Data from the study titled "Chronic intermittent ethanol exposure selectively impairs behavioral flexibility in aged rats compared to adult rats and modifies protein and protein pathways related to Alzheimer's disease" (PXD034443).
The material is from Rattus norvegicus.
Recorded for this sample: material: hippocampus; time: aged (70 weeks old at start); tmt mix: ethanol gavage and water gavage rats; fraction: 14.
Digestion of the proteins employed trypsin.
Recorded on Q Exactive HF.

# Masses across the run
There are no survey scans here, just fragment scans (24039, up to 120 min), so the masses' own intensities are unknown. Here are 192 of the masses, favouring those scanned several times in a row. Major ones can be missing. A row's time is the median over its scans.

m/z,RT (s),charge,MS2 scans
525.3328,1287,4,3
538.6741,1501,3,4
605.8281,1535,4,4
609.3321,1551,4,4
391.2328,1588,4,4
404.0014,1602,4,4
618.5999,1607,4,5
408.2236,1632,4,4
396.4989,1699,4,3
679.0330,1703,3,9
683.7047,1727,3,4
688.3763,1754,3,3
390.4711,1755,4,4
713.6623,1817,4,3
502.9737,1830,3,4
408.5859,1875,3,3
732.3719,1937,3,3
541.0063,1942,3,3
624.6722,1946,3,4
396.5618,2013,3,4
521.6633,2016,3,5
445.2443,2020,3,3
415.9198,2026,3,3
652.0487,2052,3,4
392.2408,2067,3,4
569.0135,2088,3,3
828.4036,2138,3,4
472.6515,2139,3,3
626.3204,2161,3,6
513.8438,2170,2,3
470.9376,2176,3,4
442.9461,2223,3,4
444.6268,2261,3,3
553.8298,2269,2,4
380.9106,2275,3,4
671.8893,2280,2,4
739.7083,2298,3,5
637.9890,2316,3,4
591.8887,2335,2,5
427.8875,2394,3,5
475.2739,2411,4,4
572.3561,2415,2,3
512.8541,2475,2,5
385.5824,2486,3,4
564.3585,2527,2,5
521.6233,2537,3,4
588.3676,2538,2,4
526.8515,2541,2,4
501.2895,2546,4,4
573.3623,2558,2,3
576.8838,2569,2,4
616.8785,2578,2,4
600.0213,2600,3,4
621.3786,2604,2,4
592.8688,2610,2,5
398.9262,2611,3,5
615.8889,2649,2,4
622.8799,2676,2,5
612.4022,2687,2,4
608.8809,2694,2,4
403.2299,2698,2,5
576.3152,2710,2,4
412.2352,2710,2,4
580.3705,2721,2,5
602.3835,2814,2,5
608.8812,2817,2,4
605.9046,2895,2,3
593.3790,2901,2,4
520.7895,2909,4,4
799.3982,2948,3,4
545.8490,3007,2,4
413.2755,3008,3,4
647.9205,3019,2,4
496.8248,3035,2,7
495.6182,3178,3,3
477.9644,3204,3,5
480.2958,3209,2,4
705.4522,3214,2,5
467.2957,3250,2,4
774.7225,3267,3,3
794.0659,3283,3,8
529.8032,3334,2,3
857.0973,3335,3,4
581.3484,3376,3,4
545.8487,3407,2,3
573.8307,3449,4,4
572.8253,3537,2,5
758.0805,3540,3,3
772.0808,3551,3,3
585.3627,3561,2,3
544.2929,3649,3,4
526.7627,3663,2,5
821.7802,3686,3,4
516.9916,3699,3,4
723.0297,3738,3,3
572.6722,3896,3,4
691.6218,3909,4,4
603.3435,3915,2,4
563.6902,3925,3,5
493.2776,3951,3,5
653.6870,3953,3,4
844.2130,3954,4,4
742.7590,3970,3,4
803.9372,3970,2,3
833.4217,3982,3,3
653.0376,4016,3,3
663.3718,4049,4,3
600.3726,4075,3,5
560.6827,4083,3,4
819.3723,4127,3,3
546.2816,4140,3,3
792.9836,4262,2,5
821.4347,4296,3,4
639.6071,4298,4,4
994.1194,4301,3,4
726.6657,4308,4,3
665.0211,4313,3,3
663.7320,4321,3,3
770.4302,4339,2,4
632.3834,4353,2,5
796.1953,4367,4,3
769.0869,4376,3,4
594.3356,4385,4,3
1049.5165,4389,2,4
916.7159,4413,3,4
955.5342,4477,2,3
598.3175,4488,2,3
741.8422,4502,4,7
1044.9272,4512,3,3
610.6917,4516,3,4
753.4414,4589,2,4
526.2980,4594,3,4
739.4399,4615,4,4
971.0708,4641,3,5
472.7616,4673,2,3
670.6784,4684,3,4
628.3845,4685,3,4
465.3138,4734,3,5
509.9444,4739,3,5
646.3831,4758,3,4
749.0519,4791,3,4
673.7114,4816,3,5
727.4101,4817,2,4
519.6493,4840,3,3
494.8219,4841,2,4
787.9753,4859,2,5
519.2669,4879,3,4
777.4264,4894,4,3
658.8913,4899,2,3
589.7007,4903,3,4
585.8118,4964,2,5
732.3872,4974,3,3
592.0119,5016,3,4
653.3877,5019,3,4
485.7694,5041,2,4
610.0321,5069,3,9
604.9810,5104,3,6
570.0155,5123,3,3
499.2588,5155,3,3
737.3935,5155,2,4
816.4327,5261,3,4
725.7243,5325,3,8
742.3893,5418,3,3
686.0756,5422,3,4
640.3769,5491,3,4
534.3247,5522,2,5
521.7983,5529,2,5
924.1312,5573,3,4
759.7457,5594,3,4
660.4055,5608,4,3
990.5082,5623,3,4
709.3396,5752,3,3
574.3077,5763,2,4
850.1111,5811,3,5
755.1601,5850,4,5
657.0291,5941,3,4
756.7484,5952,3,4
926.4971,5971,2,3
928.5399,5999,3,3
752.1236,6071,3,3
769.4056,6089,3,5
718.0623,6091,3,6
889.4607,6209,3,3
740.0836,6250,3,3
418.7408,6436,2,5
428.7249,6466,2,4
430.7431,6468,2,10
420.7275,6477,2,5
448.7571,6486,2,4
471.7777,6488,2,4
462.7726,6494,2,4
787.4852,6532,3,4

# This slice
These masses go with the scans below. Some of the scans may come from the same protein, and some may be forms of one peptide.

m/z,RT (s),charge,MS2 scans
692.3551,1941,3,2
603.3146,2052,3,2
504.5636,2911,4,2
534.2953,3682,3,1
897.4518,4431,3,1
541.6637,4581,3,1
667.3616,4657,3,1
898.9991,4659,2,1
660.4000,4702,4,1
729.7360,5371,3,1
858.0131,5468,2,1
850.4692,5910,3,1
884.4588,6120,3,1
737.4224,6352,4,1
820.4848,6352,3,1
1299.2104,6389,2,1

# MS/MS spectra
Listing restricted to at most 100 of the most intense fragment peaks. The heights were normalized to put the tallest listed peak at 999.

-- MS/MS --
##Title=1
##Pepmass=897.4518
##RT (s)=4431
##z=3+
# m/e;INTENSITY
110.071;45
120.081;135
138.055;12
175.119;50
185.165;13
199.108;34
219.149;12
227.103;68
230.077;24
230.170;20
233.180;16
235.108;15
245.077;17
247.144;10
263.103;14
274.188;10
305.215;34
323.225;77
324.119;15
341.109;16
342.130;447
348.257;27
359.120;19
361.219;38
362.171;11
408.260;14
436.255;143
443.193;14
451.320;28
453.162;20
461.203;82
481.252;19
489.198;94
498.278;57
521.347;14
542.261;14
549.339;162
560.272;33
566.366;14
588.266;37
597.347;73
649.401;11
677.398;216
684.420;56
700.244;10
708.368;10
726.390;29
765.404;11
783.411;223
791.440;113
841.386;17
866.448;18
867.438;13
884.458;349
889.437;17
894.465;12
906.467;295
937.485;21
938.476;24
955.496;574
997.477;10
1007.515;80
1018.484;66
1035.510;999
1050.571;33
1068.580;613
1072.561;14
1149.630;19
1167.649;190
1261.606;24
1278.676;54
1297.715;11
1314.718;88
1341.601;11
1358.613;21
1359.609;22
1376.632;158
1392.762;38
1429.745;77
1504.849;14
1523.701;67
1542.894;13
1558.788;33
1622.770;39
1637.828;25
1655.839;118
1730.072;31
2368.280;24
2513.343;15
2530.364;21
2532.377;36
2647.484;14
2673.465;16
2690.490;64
Peptide candidates:
#1 [TMTpro]-MLQNDEPEDFVIATGEVHSVR - 99%
Protein: GDP-mannose 4,6 dehydratase (Gmds, F7FFK9)
Fragment assignments:
- imm H, 110.071
- imm F, 120.081
- y1, 175.119
- internal-EP-28, 199.108
- internal-FV-28, 219.149
- internal-EP, 227.103
- internal-ND, 230.077
- internal-DF-28, 235.108
- internal-DE, 245.077
- internal-FV, 247.144
- internal-DF, 263.103
- y2, 274.188
- intact tag, 305.215
- internal-DEP-18, 324.119
- internal-NDE-18, 341.109
- internal-DEP, 342.130
- internal-NDE, 359.120
- y3, 361.219
- internal-DFV, 362.171
- a1, 408.260
- b1, 436.255
- y4-17, 481.252
- internal-PEDF, 489.198
- y4, 498.278
- a2, 521.347
- b2, 549.339
- internal-PEDFV, 588.266
- y5, 597.347
- a3, 649.401
- b3, 677.398
- y6, 726.390
- y7-18, 765.404
- y7, 783.411
- b4, 791.440
- y8-18, 866.448
- y8-17, 867.438
- y8, 884.458
- b5-17, 889.437
- b5, 906.467
- y9-18, 937.485
- y9-17, 938.476
- y9, 955.496
- a6, 1007.515
- b6-17, 1018.484
- b6, 1035.510
- y10-18, 1050.571
- y10, 1068.580
- y11-18, 1149.630
- y11, 1167.649
- b8, 1261.606
- y12, 1314.718
- b9-18, 1358.613
- b9-17, 1359.609
- b9, 1376.632
- y13, 1429.745
- b10, 1523.701
- y14, 1558.788
- b11, 1622.770
- y15-18, 1637.828
- y15, 1655.839

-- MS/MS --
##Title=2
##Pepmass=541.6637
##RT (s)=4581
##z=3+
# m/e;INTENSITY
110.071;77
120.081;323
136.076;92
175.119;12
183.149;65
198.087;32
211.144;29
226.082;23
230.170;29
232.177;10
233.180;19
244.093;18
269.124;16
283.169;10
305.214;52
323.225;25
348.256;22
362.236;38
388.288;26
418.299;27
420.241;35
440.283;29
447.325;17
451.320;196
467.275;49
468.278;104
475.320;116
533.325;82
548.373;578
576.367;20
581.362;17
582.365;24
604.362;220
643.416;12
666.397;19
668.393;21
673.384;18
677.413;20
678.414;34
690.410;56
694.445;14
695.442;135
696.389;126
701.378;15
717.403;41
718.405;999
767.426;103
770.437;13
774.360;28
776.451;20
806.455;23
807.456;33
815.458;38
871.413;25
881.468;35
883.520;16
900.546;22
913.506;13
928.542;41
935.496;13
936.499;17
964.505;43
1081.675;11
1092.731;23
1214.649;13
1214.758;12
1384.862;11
Peptide candidates:
#1 [TMTpro]-GLENPLFPK[TMTpro] - 99%
Protein: SLIT-ROBO Rho GTPase-activating protein 1 (Srgap1, F1M287)
Fragment assignments:
- imm F, 120.081
- internal-PL-28, 183.149
- internal-PL, 211.144
- internal-EN-18, 226.082
- internal-EN, 244.093
- intact tag, 305.214
- b1, 362.236
- a2, 447.325
- y1, 451.320
- b2, 475.320
- y2, 548.373
- a3, 576.367
- b3, 604.362
- y3-17, 678.414
- a4, 690.410
- y3, 695.442
- b4-17, 701.378
- b4, 718.405
- b5, 815.458
- a6, 900.546
- b6, 928.542

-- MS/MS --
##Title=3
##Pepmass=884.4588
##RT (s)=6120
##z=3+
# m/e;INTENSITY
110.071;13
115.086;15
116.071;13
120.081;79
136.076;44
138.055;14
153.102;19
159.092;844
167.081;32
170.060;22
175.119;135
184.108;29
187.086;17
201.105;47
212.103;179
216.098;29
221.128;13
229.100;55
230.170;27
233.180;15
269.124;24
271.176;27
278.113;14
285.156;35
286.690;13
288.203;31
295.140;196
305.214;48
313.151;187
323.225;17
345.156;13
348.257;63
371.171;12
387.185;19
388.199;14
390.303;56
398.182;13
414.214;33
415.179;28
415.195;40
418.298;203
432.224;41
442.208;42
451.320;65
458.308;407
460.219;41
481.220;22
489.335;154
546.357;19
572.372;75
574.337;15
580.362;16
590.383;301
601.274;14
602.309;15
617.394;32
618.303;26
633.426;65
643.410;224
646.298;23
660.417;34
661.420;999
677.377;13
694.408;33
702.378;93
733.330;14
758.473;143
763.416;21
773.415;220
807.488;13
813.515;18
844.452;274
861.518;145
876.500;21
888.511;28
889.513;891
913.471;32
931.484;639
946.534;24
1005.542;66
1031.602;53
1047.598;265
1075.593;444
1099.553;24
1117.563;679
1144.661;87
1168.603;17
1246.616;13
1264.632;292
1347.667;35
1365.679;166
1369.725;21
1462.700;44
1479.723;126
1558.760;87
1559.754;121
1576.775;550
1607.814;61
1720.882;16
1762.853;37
Peptide candidates:
#1 [TMTpro]-IATAPMWPNTFWSAAEDGLIR - 99%
Protein: WD and tetratricopeptide repeats protein 1 (Wdtc1, A6ISW4)
Fragment assignments:
- imm F, 120.081
- imm W, 159.092
- y1, 175.119
- internal-PN-28, 184.108
- internal-PM-28, 201.105
- internal-PN, 212.103
- internal-NT, 216.098
- internal-PM, 229.100
- y2-17, 271.176
- y2, 288.203
- internal-PNT-18, 295.140
- intact tag, 305.214
- internal-PNT, 313.151
- internal-WSA, 345.156
- a1, 390.303
- internal-WPN, 398.182
- y8-17^2+, 414.214
- internal-PMW, 415.179
- b1, 418.298
- y4, 458.308
- internal-PNTF, 460.219
- b2, 489.335
- b3-18, 572.372
- b3, 590.383
- a4, 633.426
- b4-18, 643.410
- internal-PNTFW, 646.298
- b4, 661.420
- y6, 702.378
- internal-PNTFWS, 733.330
- b5, 758.473
- y7, 773.415
- y8, 844.452
- a6, 861.518
- b6, 889.513
- y9-18, 913.471
- y9, 931.484
- a7, 1047.598
- b7, 1075.593
- y10-18, 1099.553
- y10, 1117.563
- y11-18, 1246.616
- y11, 1264.632
- y12-18, 1347.667
- y12, 1365.679
- b10-18, 1369.725
- y13-17, 1462.700
- y13, 1479.723
- y14-18, 1558.760
- y14-17, 1559.754
- y14, 1576.775
- b12, 1720.882
- y15, 1762.853

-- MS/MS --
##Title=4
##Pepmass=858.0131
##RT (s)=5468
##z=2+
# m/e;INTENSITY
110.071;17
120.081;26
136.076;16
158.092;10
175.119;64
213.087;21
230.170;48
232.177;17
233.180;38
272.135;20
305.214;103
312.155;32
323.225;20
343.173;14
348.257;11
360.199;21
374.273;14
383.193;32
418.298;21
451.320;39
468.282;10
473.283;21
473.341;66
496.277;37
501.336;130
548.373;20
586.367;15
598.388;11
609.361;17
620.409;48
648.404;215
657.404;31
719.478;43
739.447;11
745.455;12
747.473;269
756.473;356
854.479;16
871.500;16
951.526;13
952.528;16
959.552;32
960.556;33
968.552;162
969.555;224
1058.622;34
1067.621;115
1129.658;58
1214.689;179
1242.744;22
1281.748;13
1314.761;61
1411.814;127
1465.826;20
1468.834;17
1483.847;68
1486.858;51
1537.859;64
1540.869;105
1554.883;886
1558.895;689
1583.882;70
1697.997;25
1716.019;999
Peptide candidates:
#1 [TMTpro]-PVFVPDVALIANR - 99%
Protein: Protein O-linked-mannose beta-1,4-N-acetylglucosaminyltransferase 2 (Pomgnt2, Q5NDF0)
Fragment assignments:
- imm F, 120.081
- y1-17, 158.092
- y1, 175.119
- y2-17, 272.135
- intact tag, 305.214
- internal-VPD, 312.155
- y3-17, 343.173
- y3, 360.199
- a1, 374.273
- internal-PDVA, 383.193
- y4, 473.283
- a2, 473.341
- internal-PDVAL, 496.277
- b2, 501.336
- y5, 586.367
- internal-PDVALI, 609.361
- a3, 620.409
- b3, 648.404
- y6, 657.404
- a4, 719.478
- y7-17, 739.447
- b4, 747.473
- y7, 756.473
- y8-17, 854.479
- y8, 871.500
- y9-17, 951.526
- b6, 959.552
- b6 isotope, 960.556
- y9, 968.552
- b7, 1058.622
- y10, 1067.621
- b8, 1129.658
- y11, 1214.689
- b9, 1242.744

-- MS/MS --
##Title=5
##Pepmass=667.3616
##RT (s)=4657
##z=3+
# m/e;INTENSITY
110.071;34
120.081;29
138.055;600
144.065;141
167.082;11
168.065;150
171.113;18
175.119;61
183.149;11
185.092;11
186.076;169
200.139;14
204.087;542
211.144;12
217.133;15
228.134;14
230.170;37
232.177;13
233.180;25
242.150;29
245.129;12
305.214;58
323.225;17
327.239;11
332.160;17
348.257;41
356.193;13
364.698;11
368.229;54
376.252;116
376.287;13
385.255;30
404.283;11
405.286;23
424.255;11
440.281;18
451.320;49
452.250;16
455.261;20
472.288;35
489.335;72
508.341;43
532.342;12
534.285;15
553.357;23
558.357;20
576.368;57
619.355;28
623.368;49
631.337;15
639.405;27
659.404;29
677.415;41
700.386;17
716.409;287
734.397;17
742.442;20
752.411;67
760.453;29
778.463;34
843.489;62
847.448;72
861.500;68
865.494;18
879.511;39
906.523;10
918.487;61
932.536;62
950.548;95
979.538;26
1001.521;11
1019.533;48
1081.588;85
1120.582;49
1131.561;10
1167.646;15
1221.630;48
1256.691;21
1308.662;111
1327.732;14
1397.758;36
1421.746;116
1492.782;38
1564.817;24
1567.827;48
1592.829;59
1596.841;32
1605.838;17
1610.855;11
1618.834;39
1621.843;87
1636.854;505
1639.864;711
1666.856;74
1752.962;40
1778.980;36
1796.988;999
Peptide candidates:
#1 [TMTpro]-ALSTTTAMPFSPLR + O-linked sugar of composition HexNAc1 (+203.079 Da) (site open) - 90%
Protein: Ankyrin 3 (Ank3, A0ABK0M8U1)
Fragment assignments:
- imm F, 120.081
- ox HexNAc fragment, 138.055
- ox HexNAc fragment, 144.065
- internal-SP-18, 167.082
- ox HexNAc-2H2O, 168.065
- y1, 175.119
- internal-PL-28, 183.149
- internal-SP, 185.092
- ox HexNAc-H2O, 186.076
- ox HexNAc, 204.087
- internal-PL, 211.144
- internal-PF-28, 217.133
- y4-17^2+, 228.134
- internal-PF, 245.129
- intact tag, 305.214
- internal-PFS, 332.160
- a1, 348.257
- y3-17, 368.229
- b1, 376.252
- y3, 385.255
- y4-17, 455.261
- y4, 472.288
- b2, 489.335
- b3-18, 558.357
- b3, 576.368
- y5, 619.355
- b4-18, 659.404
- b4, 677.415
- y6, 716.409
- b5-18, 760.453
- b5, 778.463
- y7, 847.448
- b6-18, 861.500
- b6, 879.511
- y8, 918.487
- b7-18, 932.536
- b7, 950.548
- y9-18, 1001.521
- y9, 1019.533
- b8, 1081.588
- y10, 1120.582
- y11, 1221.630
- y12, 1308.662
- y13, 1421.746
- Y0, 1796.988

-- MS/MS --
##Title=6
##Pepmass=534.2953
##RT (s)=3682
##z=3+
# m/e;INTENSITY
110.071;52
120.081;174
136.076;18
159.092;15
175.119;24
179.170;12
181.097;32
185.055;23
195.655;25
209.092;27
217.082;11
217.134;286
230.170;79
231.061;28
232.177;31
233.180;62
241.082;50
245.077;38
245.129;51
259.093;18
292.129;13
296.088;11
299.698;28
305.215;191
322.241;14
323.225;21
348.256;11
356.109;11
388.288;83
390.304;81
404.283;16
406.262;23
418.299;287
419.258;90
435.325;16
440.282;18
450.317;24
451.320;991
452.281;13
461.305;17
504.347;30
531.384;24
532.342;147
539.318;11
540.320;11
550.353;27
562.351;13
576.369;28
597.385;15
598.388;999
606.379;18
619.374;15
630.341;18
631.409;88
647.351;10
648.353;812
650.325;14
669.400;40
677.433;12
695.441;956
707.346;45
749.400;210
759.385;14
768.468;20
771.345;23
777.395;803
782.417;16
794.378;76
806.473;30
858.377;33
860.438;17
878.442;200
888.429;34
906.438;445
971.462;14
Peptide candidates:
#1 [TMTpro]-IDDEEPFK[TMTpro] - 99%
Protein: Ankyrin 3 (Ank3, A0ABK0M8U1)
Fragment assignments:
- imm F, 120.081
- internal-DE-28, 217.082
- internal-PF-28, 217.134
- internal-DD, 231.061
- internal-EE-18, 241.082
- internal-DE, 245.077
- internal-PF, 245.129
- internal-EE, 259.093
- y2^2+, 299.698
- intact tag, 305.215
- a1, 390.304
- b1, 418.299
- y1, 451.320
- y2, 598.388
- b3-18, 630.341
- b3, 648.353
- y3-18, 677.433
- y3, 695.441
- a4, 749.400
- b4-18, 759.385
- b4, 777.395
- y4-18, 806.473
- a5, 878.442
- b5-18, 888.429
- b5, 906.438

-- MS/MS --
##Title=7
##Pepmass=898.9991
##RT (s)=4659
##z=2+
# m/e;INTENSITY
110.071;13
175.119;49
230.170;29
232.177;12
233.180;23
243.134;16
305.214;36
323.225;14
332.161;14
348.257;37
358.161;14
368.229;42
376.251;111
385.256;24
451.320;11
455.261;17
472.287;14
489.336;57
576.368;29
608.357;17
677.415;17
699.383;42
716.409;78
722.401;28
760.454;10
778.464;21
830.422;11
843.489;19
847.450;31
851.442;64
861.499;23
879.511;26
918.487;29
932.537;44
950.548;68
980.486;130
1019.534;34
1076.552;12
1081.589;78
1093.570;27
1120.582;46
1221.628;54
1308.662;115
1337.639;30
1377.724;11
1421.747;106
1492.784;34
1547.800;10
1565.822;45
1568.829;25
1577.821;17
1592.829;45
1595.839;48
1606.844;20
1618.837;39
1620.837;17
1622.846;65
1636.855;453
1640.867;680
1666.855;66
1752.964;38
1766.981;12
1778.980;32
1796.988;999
Peptide candidates:
#1 [TMTpro]-ALSTTTAMPFSPLR - 99%
Protein: Ankyrin 3 (Ank3, A0ABK0M8U1)
Fragment assignments:
- y1, 175.119
- intact tag, 305.214
- internal-PFS, 332.161
- a1, 348.257
- y3-17, 368.229
- b1, 376.251
- y3, 385.256
- y4-17, 455.261
- y4, 472.287
- b2, 489.336
- b3, 576.368
- b4, 677.415
- y6-17, 699.383
- y6, 716.409
- b5-18, 760.454
- b5, 778.464
- y7-17, 830.422
- y7, 847.450
- b6-18, 861.499
- b6, 879.511
- y8, 918.487
- b7-18, 932.537
- b7, 950.548
- y9, 1019.534
- b8, 1081.589
- y10, 1120.582
- y11, 1221.628
- y12, 1308.662
- y13, 1421.747
- parent, 1796.988

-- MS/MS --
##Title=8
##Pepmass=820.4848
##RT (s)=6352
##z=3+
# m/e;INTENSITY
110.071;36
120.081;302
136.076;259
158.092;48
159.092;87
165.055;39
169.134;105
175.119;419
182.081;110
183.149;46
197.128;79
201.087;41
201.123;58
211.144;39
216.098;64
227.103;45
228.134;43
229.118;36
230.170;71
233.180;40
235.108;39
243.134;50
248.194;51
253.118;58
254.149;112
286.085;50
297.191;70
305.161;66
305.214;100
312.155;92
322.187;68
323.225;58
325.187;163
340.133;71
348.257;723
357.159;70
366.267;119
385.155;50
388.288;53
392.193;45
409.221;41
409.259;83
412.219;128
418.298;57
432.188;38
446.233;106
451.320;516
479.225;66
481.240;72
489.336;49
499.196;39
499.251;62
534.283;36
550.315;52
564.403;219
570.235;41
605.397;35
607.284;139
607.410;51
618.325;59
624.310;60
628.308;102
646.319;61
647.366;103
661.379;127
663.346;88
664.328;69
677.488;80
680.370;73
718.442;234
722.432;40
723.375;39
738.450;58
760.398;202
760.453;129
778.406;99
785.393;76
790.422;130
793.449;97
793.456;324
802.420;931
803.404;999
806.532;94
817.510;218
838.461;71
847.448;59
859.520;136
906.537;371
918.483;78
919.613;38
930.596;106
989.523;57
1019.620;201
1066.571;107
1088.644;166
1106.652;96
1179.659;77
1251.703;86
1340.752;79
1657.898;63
Peptide candidates:
#1 [TMTpro]-NNFLIISYAEAIEILK[TMTpro] - 99%
Protein: Asparaginyl-tRNA synthetase (Nars2, A0A8I6A5J1)
Fragment assignments:
- imm F, 120.081
- imm Y, 136.076
- intact tag, 305.214
- y1, 451.320
- y2, 564.403
- b3-17, 663.346
- y3, 677.488
- b3, 680.370
- b4, 793.456
- y4, 806.532
- b5, 906.537
- y5, 919.613
- b6, 1019.620
- b7-18, 1088.644
- b7, 1106.652
- b8-18, 1251.703
- b9, 1340.752

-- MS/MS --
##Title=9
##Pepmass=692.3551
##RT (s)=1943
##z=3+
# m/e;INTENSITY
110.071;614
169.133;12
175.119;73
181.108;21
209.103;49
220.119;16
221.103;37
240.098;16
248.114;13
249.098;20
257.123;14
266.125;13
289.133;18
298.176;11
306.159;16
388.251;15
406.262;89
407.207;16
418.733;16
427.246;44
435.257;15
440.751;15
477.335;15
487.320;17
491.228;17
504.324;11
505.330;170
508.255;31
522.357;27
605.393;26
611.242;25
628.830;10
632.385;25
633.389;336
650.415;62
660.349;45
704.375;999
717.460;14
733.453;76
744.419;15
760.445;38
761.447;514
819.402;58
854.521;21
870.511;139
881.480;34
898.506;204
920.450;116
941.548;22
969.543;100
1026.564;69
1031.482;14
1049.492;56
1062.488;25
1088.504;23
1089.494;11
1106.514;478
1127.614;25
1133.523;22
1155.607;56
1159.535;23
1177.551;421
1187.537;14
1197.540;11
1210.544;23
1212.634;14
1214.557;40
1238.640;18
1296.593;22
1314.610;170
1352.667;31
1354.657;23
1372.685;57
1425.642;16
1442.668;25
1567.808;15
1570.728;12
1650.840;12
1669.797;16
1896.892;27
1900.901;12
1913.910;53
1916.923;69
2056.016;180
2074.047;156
Peptide candidates:
#1 [TMTpro]-TVQQHAGETDPVTTMR - 99%
Protein: Hydroxyacylglutathione hydrolase, mitochondrial (Hagh, O35952)
Fragment assignments:
- imm H, 110.071
- y1, 175.119
- internal-HA-28, 181.108
- internal-HA, 209.103
- internal-QQ, 257.123
- internal-QH, 266.125
- y2-17, 289.133
- internal-PVT, 298.176
- y2, 306.159
- b1, 406.262
- y3, 407.207
- b5-18^2+, 440.751
- a2, 477.335
- b2-18, 487.320
- y4-17, 491.228
- b2, 505.330
- y4, 508.255
- a3, 605.393
- b9^2+, 628.830
- b3, 633.389
- y6, 704.375
- a4, 733.453
- b4-17, 744.419
- b4, 761.447
- y7, 819.402
- a5, 870.511
- b5-17, 881.480
- b5, 898.506
- y8, 920.450
- a6, 941.548
- b6, 969.543
- b7, 1026.564
- y9-18, 1031.482
- y9, 1049.492
- y10-18, 1088.504
- y10-17, 1089.494
- y10, 1106.514
- a8, 1127.614
- b8, 1155.607
- y11-18, 1159.535
- y11, 1177.551
- b9-18, 1238.640
- y12-18, 1296.593
- y12, 1314.610
- b10-17, 1354.657
- y13-17, 1425.642
- y13, 1442.668
- b12, 1567.808
- y14, 1570.728
- b13-18, 1650.840
- y15, 1669.797

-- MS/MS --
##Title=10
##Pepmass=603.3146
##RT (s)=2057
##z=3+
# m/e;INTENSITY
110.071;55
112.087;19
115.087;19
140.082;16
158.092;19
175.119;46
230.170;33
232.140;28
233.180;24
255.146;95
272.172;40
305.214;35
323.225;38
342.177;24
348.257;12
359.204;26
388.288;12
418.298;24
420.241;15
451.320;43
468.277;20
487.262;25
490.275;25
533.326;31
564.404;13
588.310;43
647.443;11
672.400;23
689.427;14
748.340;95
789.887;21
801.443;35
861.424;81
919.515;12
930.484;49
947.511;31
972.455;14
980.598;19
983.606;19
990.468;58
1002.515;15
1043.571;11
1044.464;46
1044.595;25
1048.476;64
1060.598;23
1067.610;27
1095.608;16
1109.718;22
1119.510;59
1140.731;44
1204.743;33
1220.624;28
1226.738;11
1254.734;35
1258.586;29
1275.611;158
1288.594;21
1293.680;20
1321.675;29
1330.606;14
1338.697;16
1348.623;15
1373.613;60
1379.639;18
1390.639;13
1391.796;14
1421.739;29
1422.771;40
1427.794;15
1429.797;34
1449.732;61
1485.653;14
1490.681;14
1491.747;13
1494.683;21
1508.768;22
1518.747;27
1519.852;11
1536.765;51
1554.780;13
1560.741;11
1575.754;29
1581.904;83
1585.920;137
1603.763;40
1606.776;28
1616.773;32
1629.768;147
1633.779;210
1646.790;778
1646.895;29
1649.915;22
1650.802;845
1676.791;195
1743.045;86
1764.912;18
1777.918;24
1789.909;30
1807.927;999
Peptide candidates:
#1 [TMTpro]-IDREELC[Carbamidomethyl]TQSPR - 99%
Protein: Protocadherin gamma a7 (Pcdhga7, I6LBX4)
Fragment assignments:
- imm R-17, 112.087
- y1-17, 158.092
- y1, 175.119
- y2-17, 255.146
- y2, 272.172
- intact tag, 305.214
- y3-17, 342.177
- y3, 359.204
- b1, 418.298
- y4, 487.262
- b2, 533.326
- y5, 588.310
- b3-17, 672.400
- b3, 689.427
- y6, 748.340
- b4-17, 801.443
- y7, 861.424
- a5, 919.515
- b5-17, 930.484
- b5, 947.511
- y8-18, 972.455
- y8, 990.468
- b6-17, 1043.571
- b6, 1060.598
- y9, 1119.510
- b7, 1220.624
- y10-17, 1258.586
- y10, 1275.611
- a8, 1293.680
- b8, 1321.675
- y11-17, 1373.613
- y11, 1390.639
- a9, 1421.739
- b9, 1449.732
- a10, 1508.768
- b10-18, 1518.747
- b10, 1536.765
- parent, 1807.927

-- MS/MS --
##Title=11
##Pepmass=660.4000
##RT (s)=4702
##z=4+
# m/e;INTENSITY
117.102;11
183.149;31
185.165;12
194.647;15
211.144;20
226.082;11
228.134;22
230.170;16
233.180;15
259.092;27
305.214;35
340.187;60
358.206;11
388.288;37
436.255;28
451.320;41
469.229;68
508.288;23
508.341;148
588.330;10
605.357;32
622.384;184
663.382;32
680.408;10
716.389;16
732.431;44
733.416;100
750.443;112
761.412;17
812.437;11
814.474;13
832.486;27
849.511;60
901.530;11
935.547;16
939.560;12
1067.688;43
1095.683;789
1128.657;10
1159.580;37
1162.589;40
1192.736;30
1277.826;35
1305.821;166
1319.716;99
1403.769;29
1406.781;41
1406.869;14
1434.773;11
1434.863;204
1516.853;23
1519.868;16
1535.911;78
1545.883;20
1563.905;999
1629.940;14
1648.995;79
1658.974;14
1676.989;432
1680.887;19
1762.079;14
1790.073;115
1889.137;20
Peptide candidates:
#1 [TMTpro]-MLNK[TMTpro]PIEEIIVQNGK[TMTpro] - 99%
Protein: Rab GDP dissociation inhibitor beta (Gdi2, P50399)
Fragment assignments:
- internal-PI-28, 183.149
- internal-PI, 211.144
- internal-LN, 228.134
- internal-EE, 259.092
- intact tag, 305.214
- internal-PIE, 340.187
- b1, 436.255
- y1, 451.320
- internal-PIEE, 469.229
- y2, 508.341
- y3-17, 605.357
- y3, 622.384
- b3, 663.382
- y4-18, 732.431
- y4-17, 733.416
- y4, 750.443
- y5-17, 832.486
- y5, 849.511
- a4, 1067.688
- b4, 1095.683
- b5, 1192.736
- a6, 1277.826
- b6, 1305.821
- a7, 1406.869
- b7, 1434.863
- a8, 1535.911
- b8-18, 1545.883
- b8, 1563.905
- a9, 1648.995
- b9-18, 1658.974
- b9, 1676.989
- a10, 1762.079
- b10, 1790.073
- b11, 1889.137

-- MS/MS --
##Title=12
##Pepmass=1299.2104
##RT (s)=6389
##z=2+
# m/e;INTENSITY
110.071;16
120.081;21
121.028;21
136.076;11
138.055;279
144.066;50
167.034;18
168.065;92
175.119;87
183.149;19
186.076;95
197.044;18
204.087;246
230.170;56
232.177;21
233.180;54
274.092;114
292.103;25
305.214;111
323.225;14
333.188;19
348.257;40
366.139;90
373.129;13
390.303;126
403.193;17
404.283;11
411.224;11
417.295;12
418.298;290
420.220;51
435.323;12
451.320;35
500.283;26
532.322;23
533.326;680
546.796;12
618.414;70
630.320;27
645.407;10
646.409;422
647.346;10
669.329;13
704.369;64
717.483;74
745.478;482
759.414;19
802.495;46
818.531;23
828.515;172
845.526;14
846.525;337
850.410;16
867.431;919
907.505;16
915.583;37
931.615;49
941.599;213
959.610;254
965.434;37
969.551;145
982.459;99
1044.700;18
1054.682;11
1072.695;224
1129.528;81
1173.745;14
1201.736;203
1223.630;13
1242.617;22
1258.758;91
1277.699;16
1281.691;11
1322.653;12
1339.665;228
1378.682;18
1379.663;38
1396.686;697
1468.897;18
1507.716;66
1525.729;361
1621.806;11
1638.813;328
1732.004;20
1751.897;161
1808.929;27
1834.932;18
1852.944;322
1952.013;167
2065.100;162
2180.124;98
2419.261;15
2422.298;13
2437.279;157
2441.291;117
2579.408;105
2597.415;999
Peptide candidates:
#1 [TMTpro]-IDIVTLLEGPIFDYGNISGTR - 99%
Protein: Ankyrin 3 (Ank3, A0ABK0M8U1)
Fragment assignments:
- imm F, 120.081
- imm Y, 136.076
- y1, 175.119
- intact tag, 305.214
- y3, 333.188
- a1, 390.303
- y4-17, 403.193
- b1, 418.298
- y4, 420.220
- b2, 533.326
- a3, 618.414
- y6-17, 630.320
- b3, 646.409
- y6, 647.346
- y7, 704.369
- a4, 717.483
- b4, 745.478
- a5, 818.531
- b5-18, 828.515
- b5, 846.525
- y8-17, 850.410
- y8, 867.431
- a6, 931.615
- b6-18, 941.599
- b6, 959.610
- y9-17, 965.434
- y9, 982.459
- a7, 1044.700
- b7-18, 1054.682
- b7, 1072.695
- y10, 1129.528
- a8, 1173.745
- b8, 1201.736
- y11, 1242.617
- b9, 1258.758
- y12, 1339.665
- y13-18, 1378.682
- y13-17, 1379.663
- y13, 1396.686
- b11, 1468.897
- y14-18, 1507.716
- y14, 1525.729
- y15, 1638.813
- y16, 1751.897
- y17-18, 1834.932
- y17, 1852.944
- y18, 1952.013
- b16, 2065.100
- y20, 2180.124
- parent, 2597.415

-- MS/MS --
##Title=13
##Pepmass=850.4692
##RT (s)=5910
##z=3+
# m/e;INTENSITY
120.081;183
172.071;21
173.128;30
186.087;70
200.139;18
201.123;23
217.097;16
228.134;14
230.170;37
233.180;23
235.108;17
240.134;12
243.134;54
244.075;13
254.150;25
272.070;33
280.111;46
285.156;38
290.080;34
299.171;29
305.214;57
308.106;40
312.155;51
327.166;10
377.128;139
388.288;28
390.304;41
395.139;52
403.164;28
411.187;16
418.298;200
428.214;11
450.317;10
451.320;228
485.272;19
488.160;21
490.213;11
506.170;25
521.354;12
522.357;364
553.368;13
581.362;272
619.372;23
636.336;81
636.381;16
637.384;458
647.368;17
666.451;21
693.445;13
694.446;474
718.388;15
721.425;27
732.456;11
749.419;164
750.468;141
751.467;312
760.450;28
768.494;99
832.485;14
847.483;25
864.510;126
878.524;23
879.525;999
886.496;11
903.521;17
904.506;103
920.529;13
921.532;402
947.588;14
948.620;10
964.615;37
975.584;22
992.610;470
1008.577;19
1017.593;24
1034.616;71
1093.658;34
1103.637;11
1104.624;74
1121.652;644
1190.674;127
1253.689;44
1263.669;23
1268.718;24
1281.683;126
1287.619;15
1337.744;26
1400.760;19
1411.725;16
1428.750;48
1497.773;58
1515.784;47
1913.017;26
Peptide candidates:
#1 [TMTpro]-IYLGQLEC[Carbamidomethyl]FSLGNLDAK[TMTpro] - 99%
Protein: GDP-mannose 4,6 dehydratase (Gmds, F7FFK9)
Fragment assignments:
- imm F, 120.081
- internal-GN, 172.071
- internal-SL-28, 173.128
- internal-GQ, 186.087
- internal-NL-28, 200.139
- internal-SL, 201.123
- internal-FS-18, 217.097
- internal-NL, 228.134
- internal-FS, 235.108
- internal-LE, 243.134
- internal-EC[Carbamidomethyl]-18, 272.070
- internal-C[Carbamidomethyl]F-28, 280.111
- internal-LGN, 285.156
- internal-EC[Carbamidomethyl], 290.080
- internal-LGQ, 299.171
- intact tag, 305.214
- internal-C[Carbamidomethyl]F, 308.106
- internal-C[Carbamidomethyl]FS-18, 377.128
- a1, 390.304
- internal-C[Carbamidomethyl]FS, 395.139
- internal-LEC[Carbamidomethyl], 403.164
- b1, 418.298
- internal-GQLE, 428.214
- y1, 451.320
- y2, 522.357
- a2, 553.368
- b2, 581.362
- y3-18, 619.372
- y3, 637.384
- a3, 666.451
- b3, 694.446
- y4-18, 732.456
- y4, 750.468
- b4, 751.467
- y5-17, 847.483
- y5, 864.510
- b5, 879.525
- y6-18, 903.521
- y6-17, 904.506
- y6, 921.532
- a6, 964.615
- b6-17, 975.584
- b6, 992.610
- y7-17, 1017.593
- y7, 1034.616
- a7, 1093.658
- b7-18, 1103.637
- b7-17, 1104.624
- b7, 1121.652
- a8, 1253.689
- b8-18, 1263.669
- y9, 1268.718
- b8, 1281.683
- a9, 1400.760
- b9-17, 1411.725
- b9, 1428.750
- b10-18, 1497.773
- b10, 1515.784
- b14, 1913.017

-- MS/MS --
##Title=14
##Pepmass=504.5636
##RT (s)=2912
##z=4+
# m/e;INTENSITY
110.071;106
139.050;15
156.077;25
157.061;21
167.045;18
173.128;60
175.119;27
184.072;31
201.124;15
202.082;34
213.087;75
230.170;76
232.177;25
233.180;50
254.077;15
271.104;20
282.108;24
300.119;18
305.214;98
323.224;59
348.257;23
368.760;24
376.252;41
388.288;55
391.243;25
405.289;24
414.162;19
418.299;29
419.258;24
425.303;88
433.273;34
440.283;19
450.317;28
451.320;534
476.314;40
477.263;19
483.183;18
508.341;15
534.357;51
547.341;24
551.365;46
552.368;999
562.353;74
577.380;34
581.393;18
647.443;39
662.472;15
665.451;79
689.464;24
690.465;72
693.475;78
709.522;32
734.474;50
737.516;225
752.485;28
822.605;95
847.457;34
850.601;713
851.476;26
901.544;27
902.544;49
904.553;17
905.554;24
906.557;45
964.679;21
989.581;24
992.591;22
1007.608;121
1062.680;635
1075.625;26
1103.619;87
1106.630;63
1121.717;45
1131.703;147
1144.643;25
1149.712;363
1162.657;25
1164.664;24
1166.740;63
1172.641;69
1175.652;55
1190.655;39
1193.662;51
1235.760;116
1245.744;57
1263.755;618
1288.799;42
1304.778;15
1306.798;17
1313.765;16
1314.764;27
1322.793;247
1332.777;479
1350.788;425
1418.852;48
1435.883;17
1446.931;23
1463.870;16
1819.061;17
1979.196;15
Peptide candidates:
#1 [TMTpro]-K[TMTpro]LPDSNSLTK[TMTpro] - 99%
Protein: Ankyrin 3 (Ank3, A0ABK0M8U1)
Fragment assignments:
- internal-SL-28, 173.128
- internal-SN-18, 184.072
- internal-SL, 201.124
- internal-SN, 202.082
- internal-PD, 213.087
- internal-PDS-18, 282.108
- internal-PDS, 300.119
- intact tag, 305.214
- internal-PDSN, 414.162
- y1, 451.320
- y2-18, 534.357
- y2, 552.368
- y3-18, 647.443
- y3, 665.451
- a1, 709.522
- y4-18, 734.474
- b1, 737.516
- y4, 752.485
- a2, 822.605
- b2, 850.601
- b4, 1062.680
- a5, 1121.717
- b5-18, 1131.703
- b5, 1149.712
- a6, 1235.760
- b6-18, 1245.744
- b6, 1263.755
- a7, 1322.793
- b7-18, 1332.777
- b7, 1350.788
- a8, 1435.883
- b8, 1463.870

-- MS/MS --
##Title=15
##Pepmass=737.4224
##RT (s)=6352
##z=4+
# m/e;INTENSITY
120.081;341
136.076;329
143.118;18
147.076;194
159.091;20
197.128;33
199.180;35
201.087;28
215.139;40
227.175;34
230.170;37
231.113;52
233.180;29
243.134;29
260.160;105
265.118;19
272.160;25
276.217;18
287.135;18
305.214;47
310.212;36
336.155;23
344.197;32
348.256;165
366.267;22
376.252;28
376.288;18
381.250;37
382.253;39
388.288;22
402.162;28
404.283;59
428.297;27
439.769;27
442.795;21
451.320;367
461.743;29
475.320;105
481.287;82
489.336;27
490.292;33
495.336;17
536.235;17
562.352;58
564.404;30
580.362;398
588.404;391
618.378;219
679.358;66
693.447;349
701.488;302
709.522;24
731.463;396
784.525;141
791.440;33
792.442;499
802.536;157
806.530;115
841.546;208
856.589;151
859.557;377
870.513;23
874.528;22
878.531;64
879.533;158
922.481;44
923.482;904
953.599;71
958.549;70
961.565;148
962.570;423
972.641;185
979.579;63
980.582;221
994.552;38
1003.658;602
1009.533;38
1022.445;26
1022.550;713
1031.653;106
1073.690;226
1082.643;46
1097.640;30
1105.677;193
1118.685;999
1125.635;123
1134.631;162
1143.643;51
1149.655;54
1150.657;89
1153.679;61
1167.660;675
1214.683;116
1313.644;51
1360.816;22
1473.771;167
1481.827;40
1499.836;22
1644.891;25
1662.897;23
Peptide candidates:
#1 [TMTpro]-VALITGITGQDGSYLAEFLLEK[TMTpro] - 99%
Protein: GDP-mannose 4,6 dehydratase (Gmds, F7FFK9)
Fragment assignments:
- imm F, 120.081
- imm Y, 136.076
- internal-ITG, 272.160
- internal-TGQ, 287.135
- intact tag, 305.214
- a1, 376.288
- internal-TGQD, 402.162
- b1, 404.283
- y1, 451.320
- b2, 475.320
- y2-18, 562.352
- y2, 580.362
- b3, 588.404
- y3, 693.447
- b4, 701.488
- b5-18, 784.525
- b5, 802.536
- y4, 806.530
- b6-18, 841.546
- b6, 859.557
- y5, 953.599
- b7, 972.641
- b8, 1073.690
- y6, 1082.643
- y7, 1153.679
- b13-18, 1499.836
- b14-18, 1662.897

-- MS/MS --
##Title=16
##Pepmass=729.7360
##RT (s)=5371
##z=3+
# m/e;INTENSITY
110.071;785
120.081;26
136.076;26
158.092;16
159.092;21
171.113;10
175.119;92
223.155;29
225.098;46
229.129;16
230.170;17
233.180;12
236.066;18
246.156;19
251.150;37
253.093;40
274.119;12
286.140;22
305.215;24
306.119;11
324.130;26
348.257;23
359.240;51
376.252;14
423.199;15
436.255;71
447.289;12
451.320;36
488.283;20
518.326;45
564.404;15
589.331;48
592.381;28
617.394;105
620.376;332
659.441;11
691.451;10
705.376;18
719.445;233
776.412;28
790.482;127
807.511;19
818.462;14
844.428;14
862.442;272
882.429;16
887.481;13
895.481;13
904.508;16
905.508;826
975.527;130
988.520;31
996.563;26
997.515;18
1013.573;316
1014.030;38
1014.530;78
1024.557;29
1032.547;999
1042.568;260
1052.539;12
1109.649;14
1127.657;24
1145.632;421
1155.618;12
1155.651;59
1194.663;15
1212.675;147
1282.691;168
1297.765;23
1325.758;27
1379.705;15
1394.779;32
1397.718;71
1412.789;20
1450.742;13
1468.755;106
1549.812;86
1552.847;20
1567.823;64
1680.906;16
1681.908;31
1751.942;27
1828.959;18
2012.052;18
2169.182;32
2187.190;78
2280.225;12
Peptide candidates:
#1 [TMTpro]-MAIVADHLGLSWTELAR - 99%
Protein: Ankyrin 3 (Ank3, A0ABK0M8U1)
Fragment assignments:
- imm H, 110.071
- y1-17, 158.092
- imm W, 159.092
- internal-VA, 171.113
- y1, 175.119
- internal-HL-28, 223.155
- internal-DH-28, 225.098
- y2-17, 229.129
- y2, 246.156
- internal-HL, 251.150
- internal-DH, 253.093
- internal-SW, 274.119
- internal-VAD, 286.140
- intact tag, 305.215
- internal-ADH, 324.130
- y3, 359.240
- internal-VADH, 423.199
- b1, 436.255
- y4, 488.283
- y5, 589.331
- a3, 592.381
- b3, 620.376
- a4, 691.451
- b4, 719.445
- b5, 790.482
- y7-18, 844.428
- y7, 862.442
- b6, 905.508
- y8, 975.527
- y9-18, 1014.530
- b7-18, 1024.557
- y9, 1032.547
- b7, 1042.568
- a8, 1127.657
- y10, 1145.632
- b8, 1155.651
- b9-18, 1194.663
- b9, 1212.675
- y11, 1282.691
- a10, 1297.765
- b10, 1325.758
- y12-18, 1379.705
- b11-18, 1394.779
- y12, 1397.718
- b11, 1412.789
- y13-18, 1450.742
- y13, 1468.755
- y14-18, 1549.812
- y14, 1567.823
- y15, 1680.906
- b13-18, 1681.908
- y16, 1751.942
- b14, 1828.959
- parent, 2187.190

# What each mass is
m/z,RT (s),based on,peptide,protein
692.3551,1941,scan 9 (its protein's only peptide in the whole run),[TMTpro]-TVQQHAGETDPVTTMR,Hagh (rests on one peptide)
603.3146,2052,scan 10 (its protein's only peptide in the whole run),[TMTpro]-IDREELC[Carbamidomethyl]TQSPR,Pcdhga7 (rests on one peptide)
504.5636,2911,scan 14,[TMTpro]-K[TMTpro]LPDSNSLTK[TMTpro],Ank3
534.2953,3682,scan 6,[TMTpro]-IDDEEPFK[TMTpro],Ank3
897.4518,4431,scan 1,[TMTpro]-MLQNDEPEDFVIATGEVHSVR,Gmds
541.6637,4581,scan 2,[TMTpro]-GLENPLFPK[TMTpro],Srgap1
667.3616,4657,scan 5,"[TMTpro]-ALSTTTAMPFSPLR plus O-linked sugar of composition HexNAc1 (+203.079 Da), site not determined",Ank3
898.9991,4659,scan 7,[TMTpro]-ALSTTTAMPFSPLR,Ank3
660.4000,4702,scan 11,[TMTpro]-MLNK[TMTpro]PIEEIIVQNGK[TMTpro],Gdi2
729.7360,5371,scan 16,[TMTpro]-MAIVADHLGLSWTELAR,Ank3
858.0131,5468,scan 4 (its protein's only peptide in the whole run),[TMTpro]-PVFVPDVALIANR,Pomgnt2 (rests on one peptide)
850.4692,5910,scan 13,[TMTpro]-IYLGQLEC[Carbamidomethyl]FSLGNLDAK[TMTpro],Gmds
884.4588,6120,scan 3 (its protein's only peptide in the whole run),[TMTpro]-IATAPMWPNTFWSAAEDGLIR,Wdtc1 (rests on one peptide)
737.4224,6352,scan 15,[TMTpro]-VALITGITGQDGSYLAEFLLEK[TMTpro],Gmds
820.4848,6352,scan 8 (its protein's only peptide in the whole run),[TMTpro]-NNFLIISYAEAIEILK[TMTpro],Nars2 (rests on one peptide)
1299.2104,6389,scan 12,[TMTpro]-IDIVTLLEGPIFDYGNISGTR,Ank3

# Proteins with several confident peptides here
- Scans 1, 13 and 15: 3 peptides of GDP-mannose 4,6 dehydratase (Gmds, F7FFK9). These scans cover residues 25-46, 230-246 and 262-282 of its 372 residues.
- Scans 5, 6, 7, 12, 14 and 16: 5 peptides of Ankyrin 3 (Ank3, A0ABK0M8U1). These scans cover residues 1727-1740, 1800-1809, 1901-1908, 4010-4026 and 4080-4100 of its 4292 residues.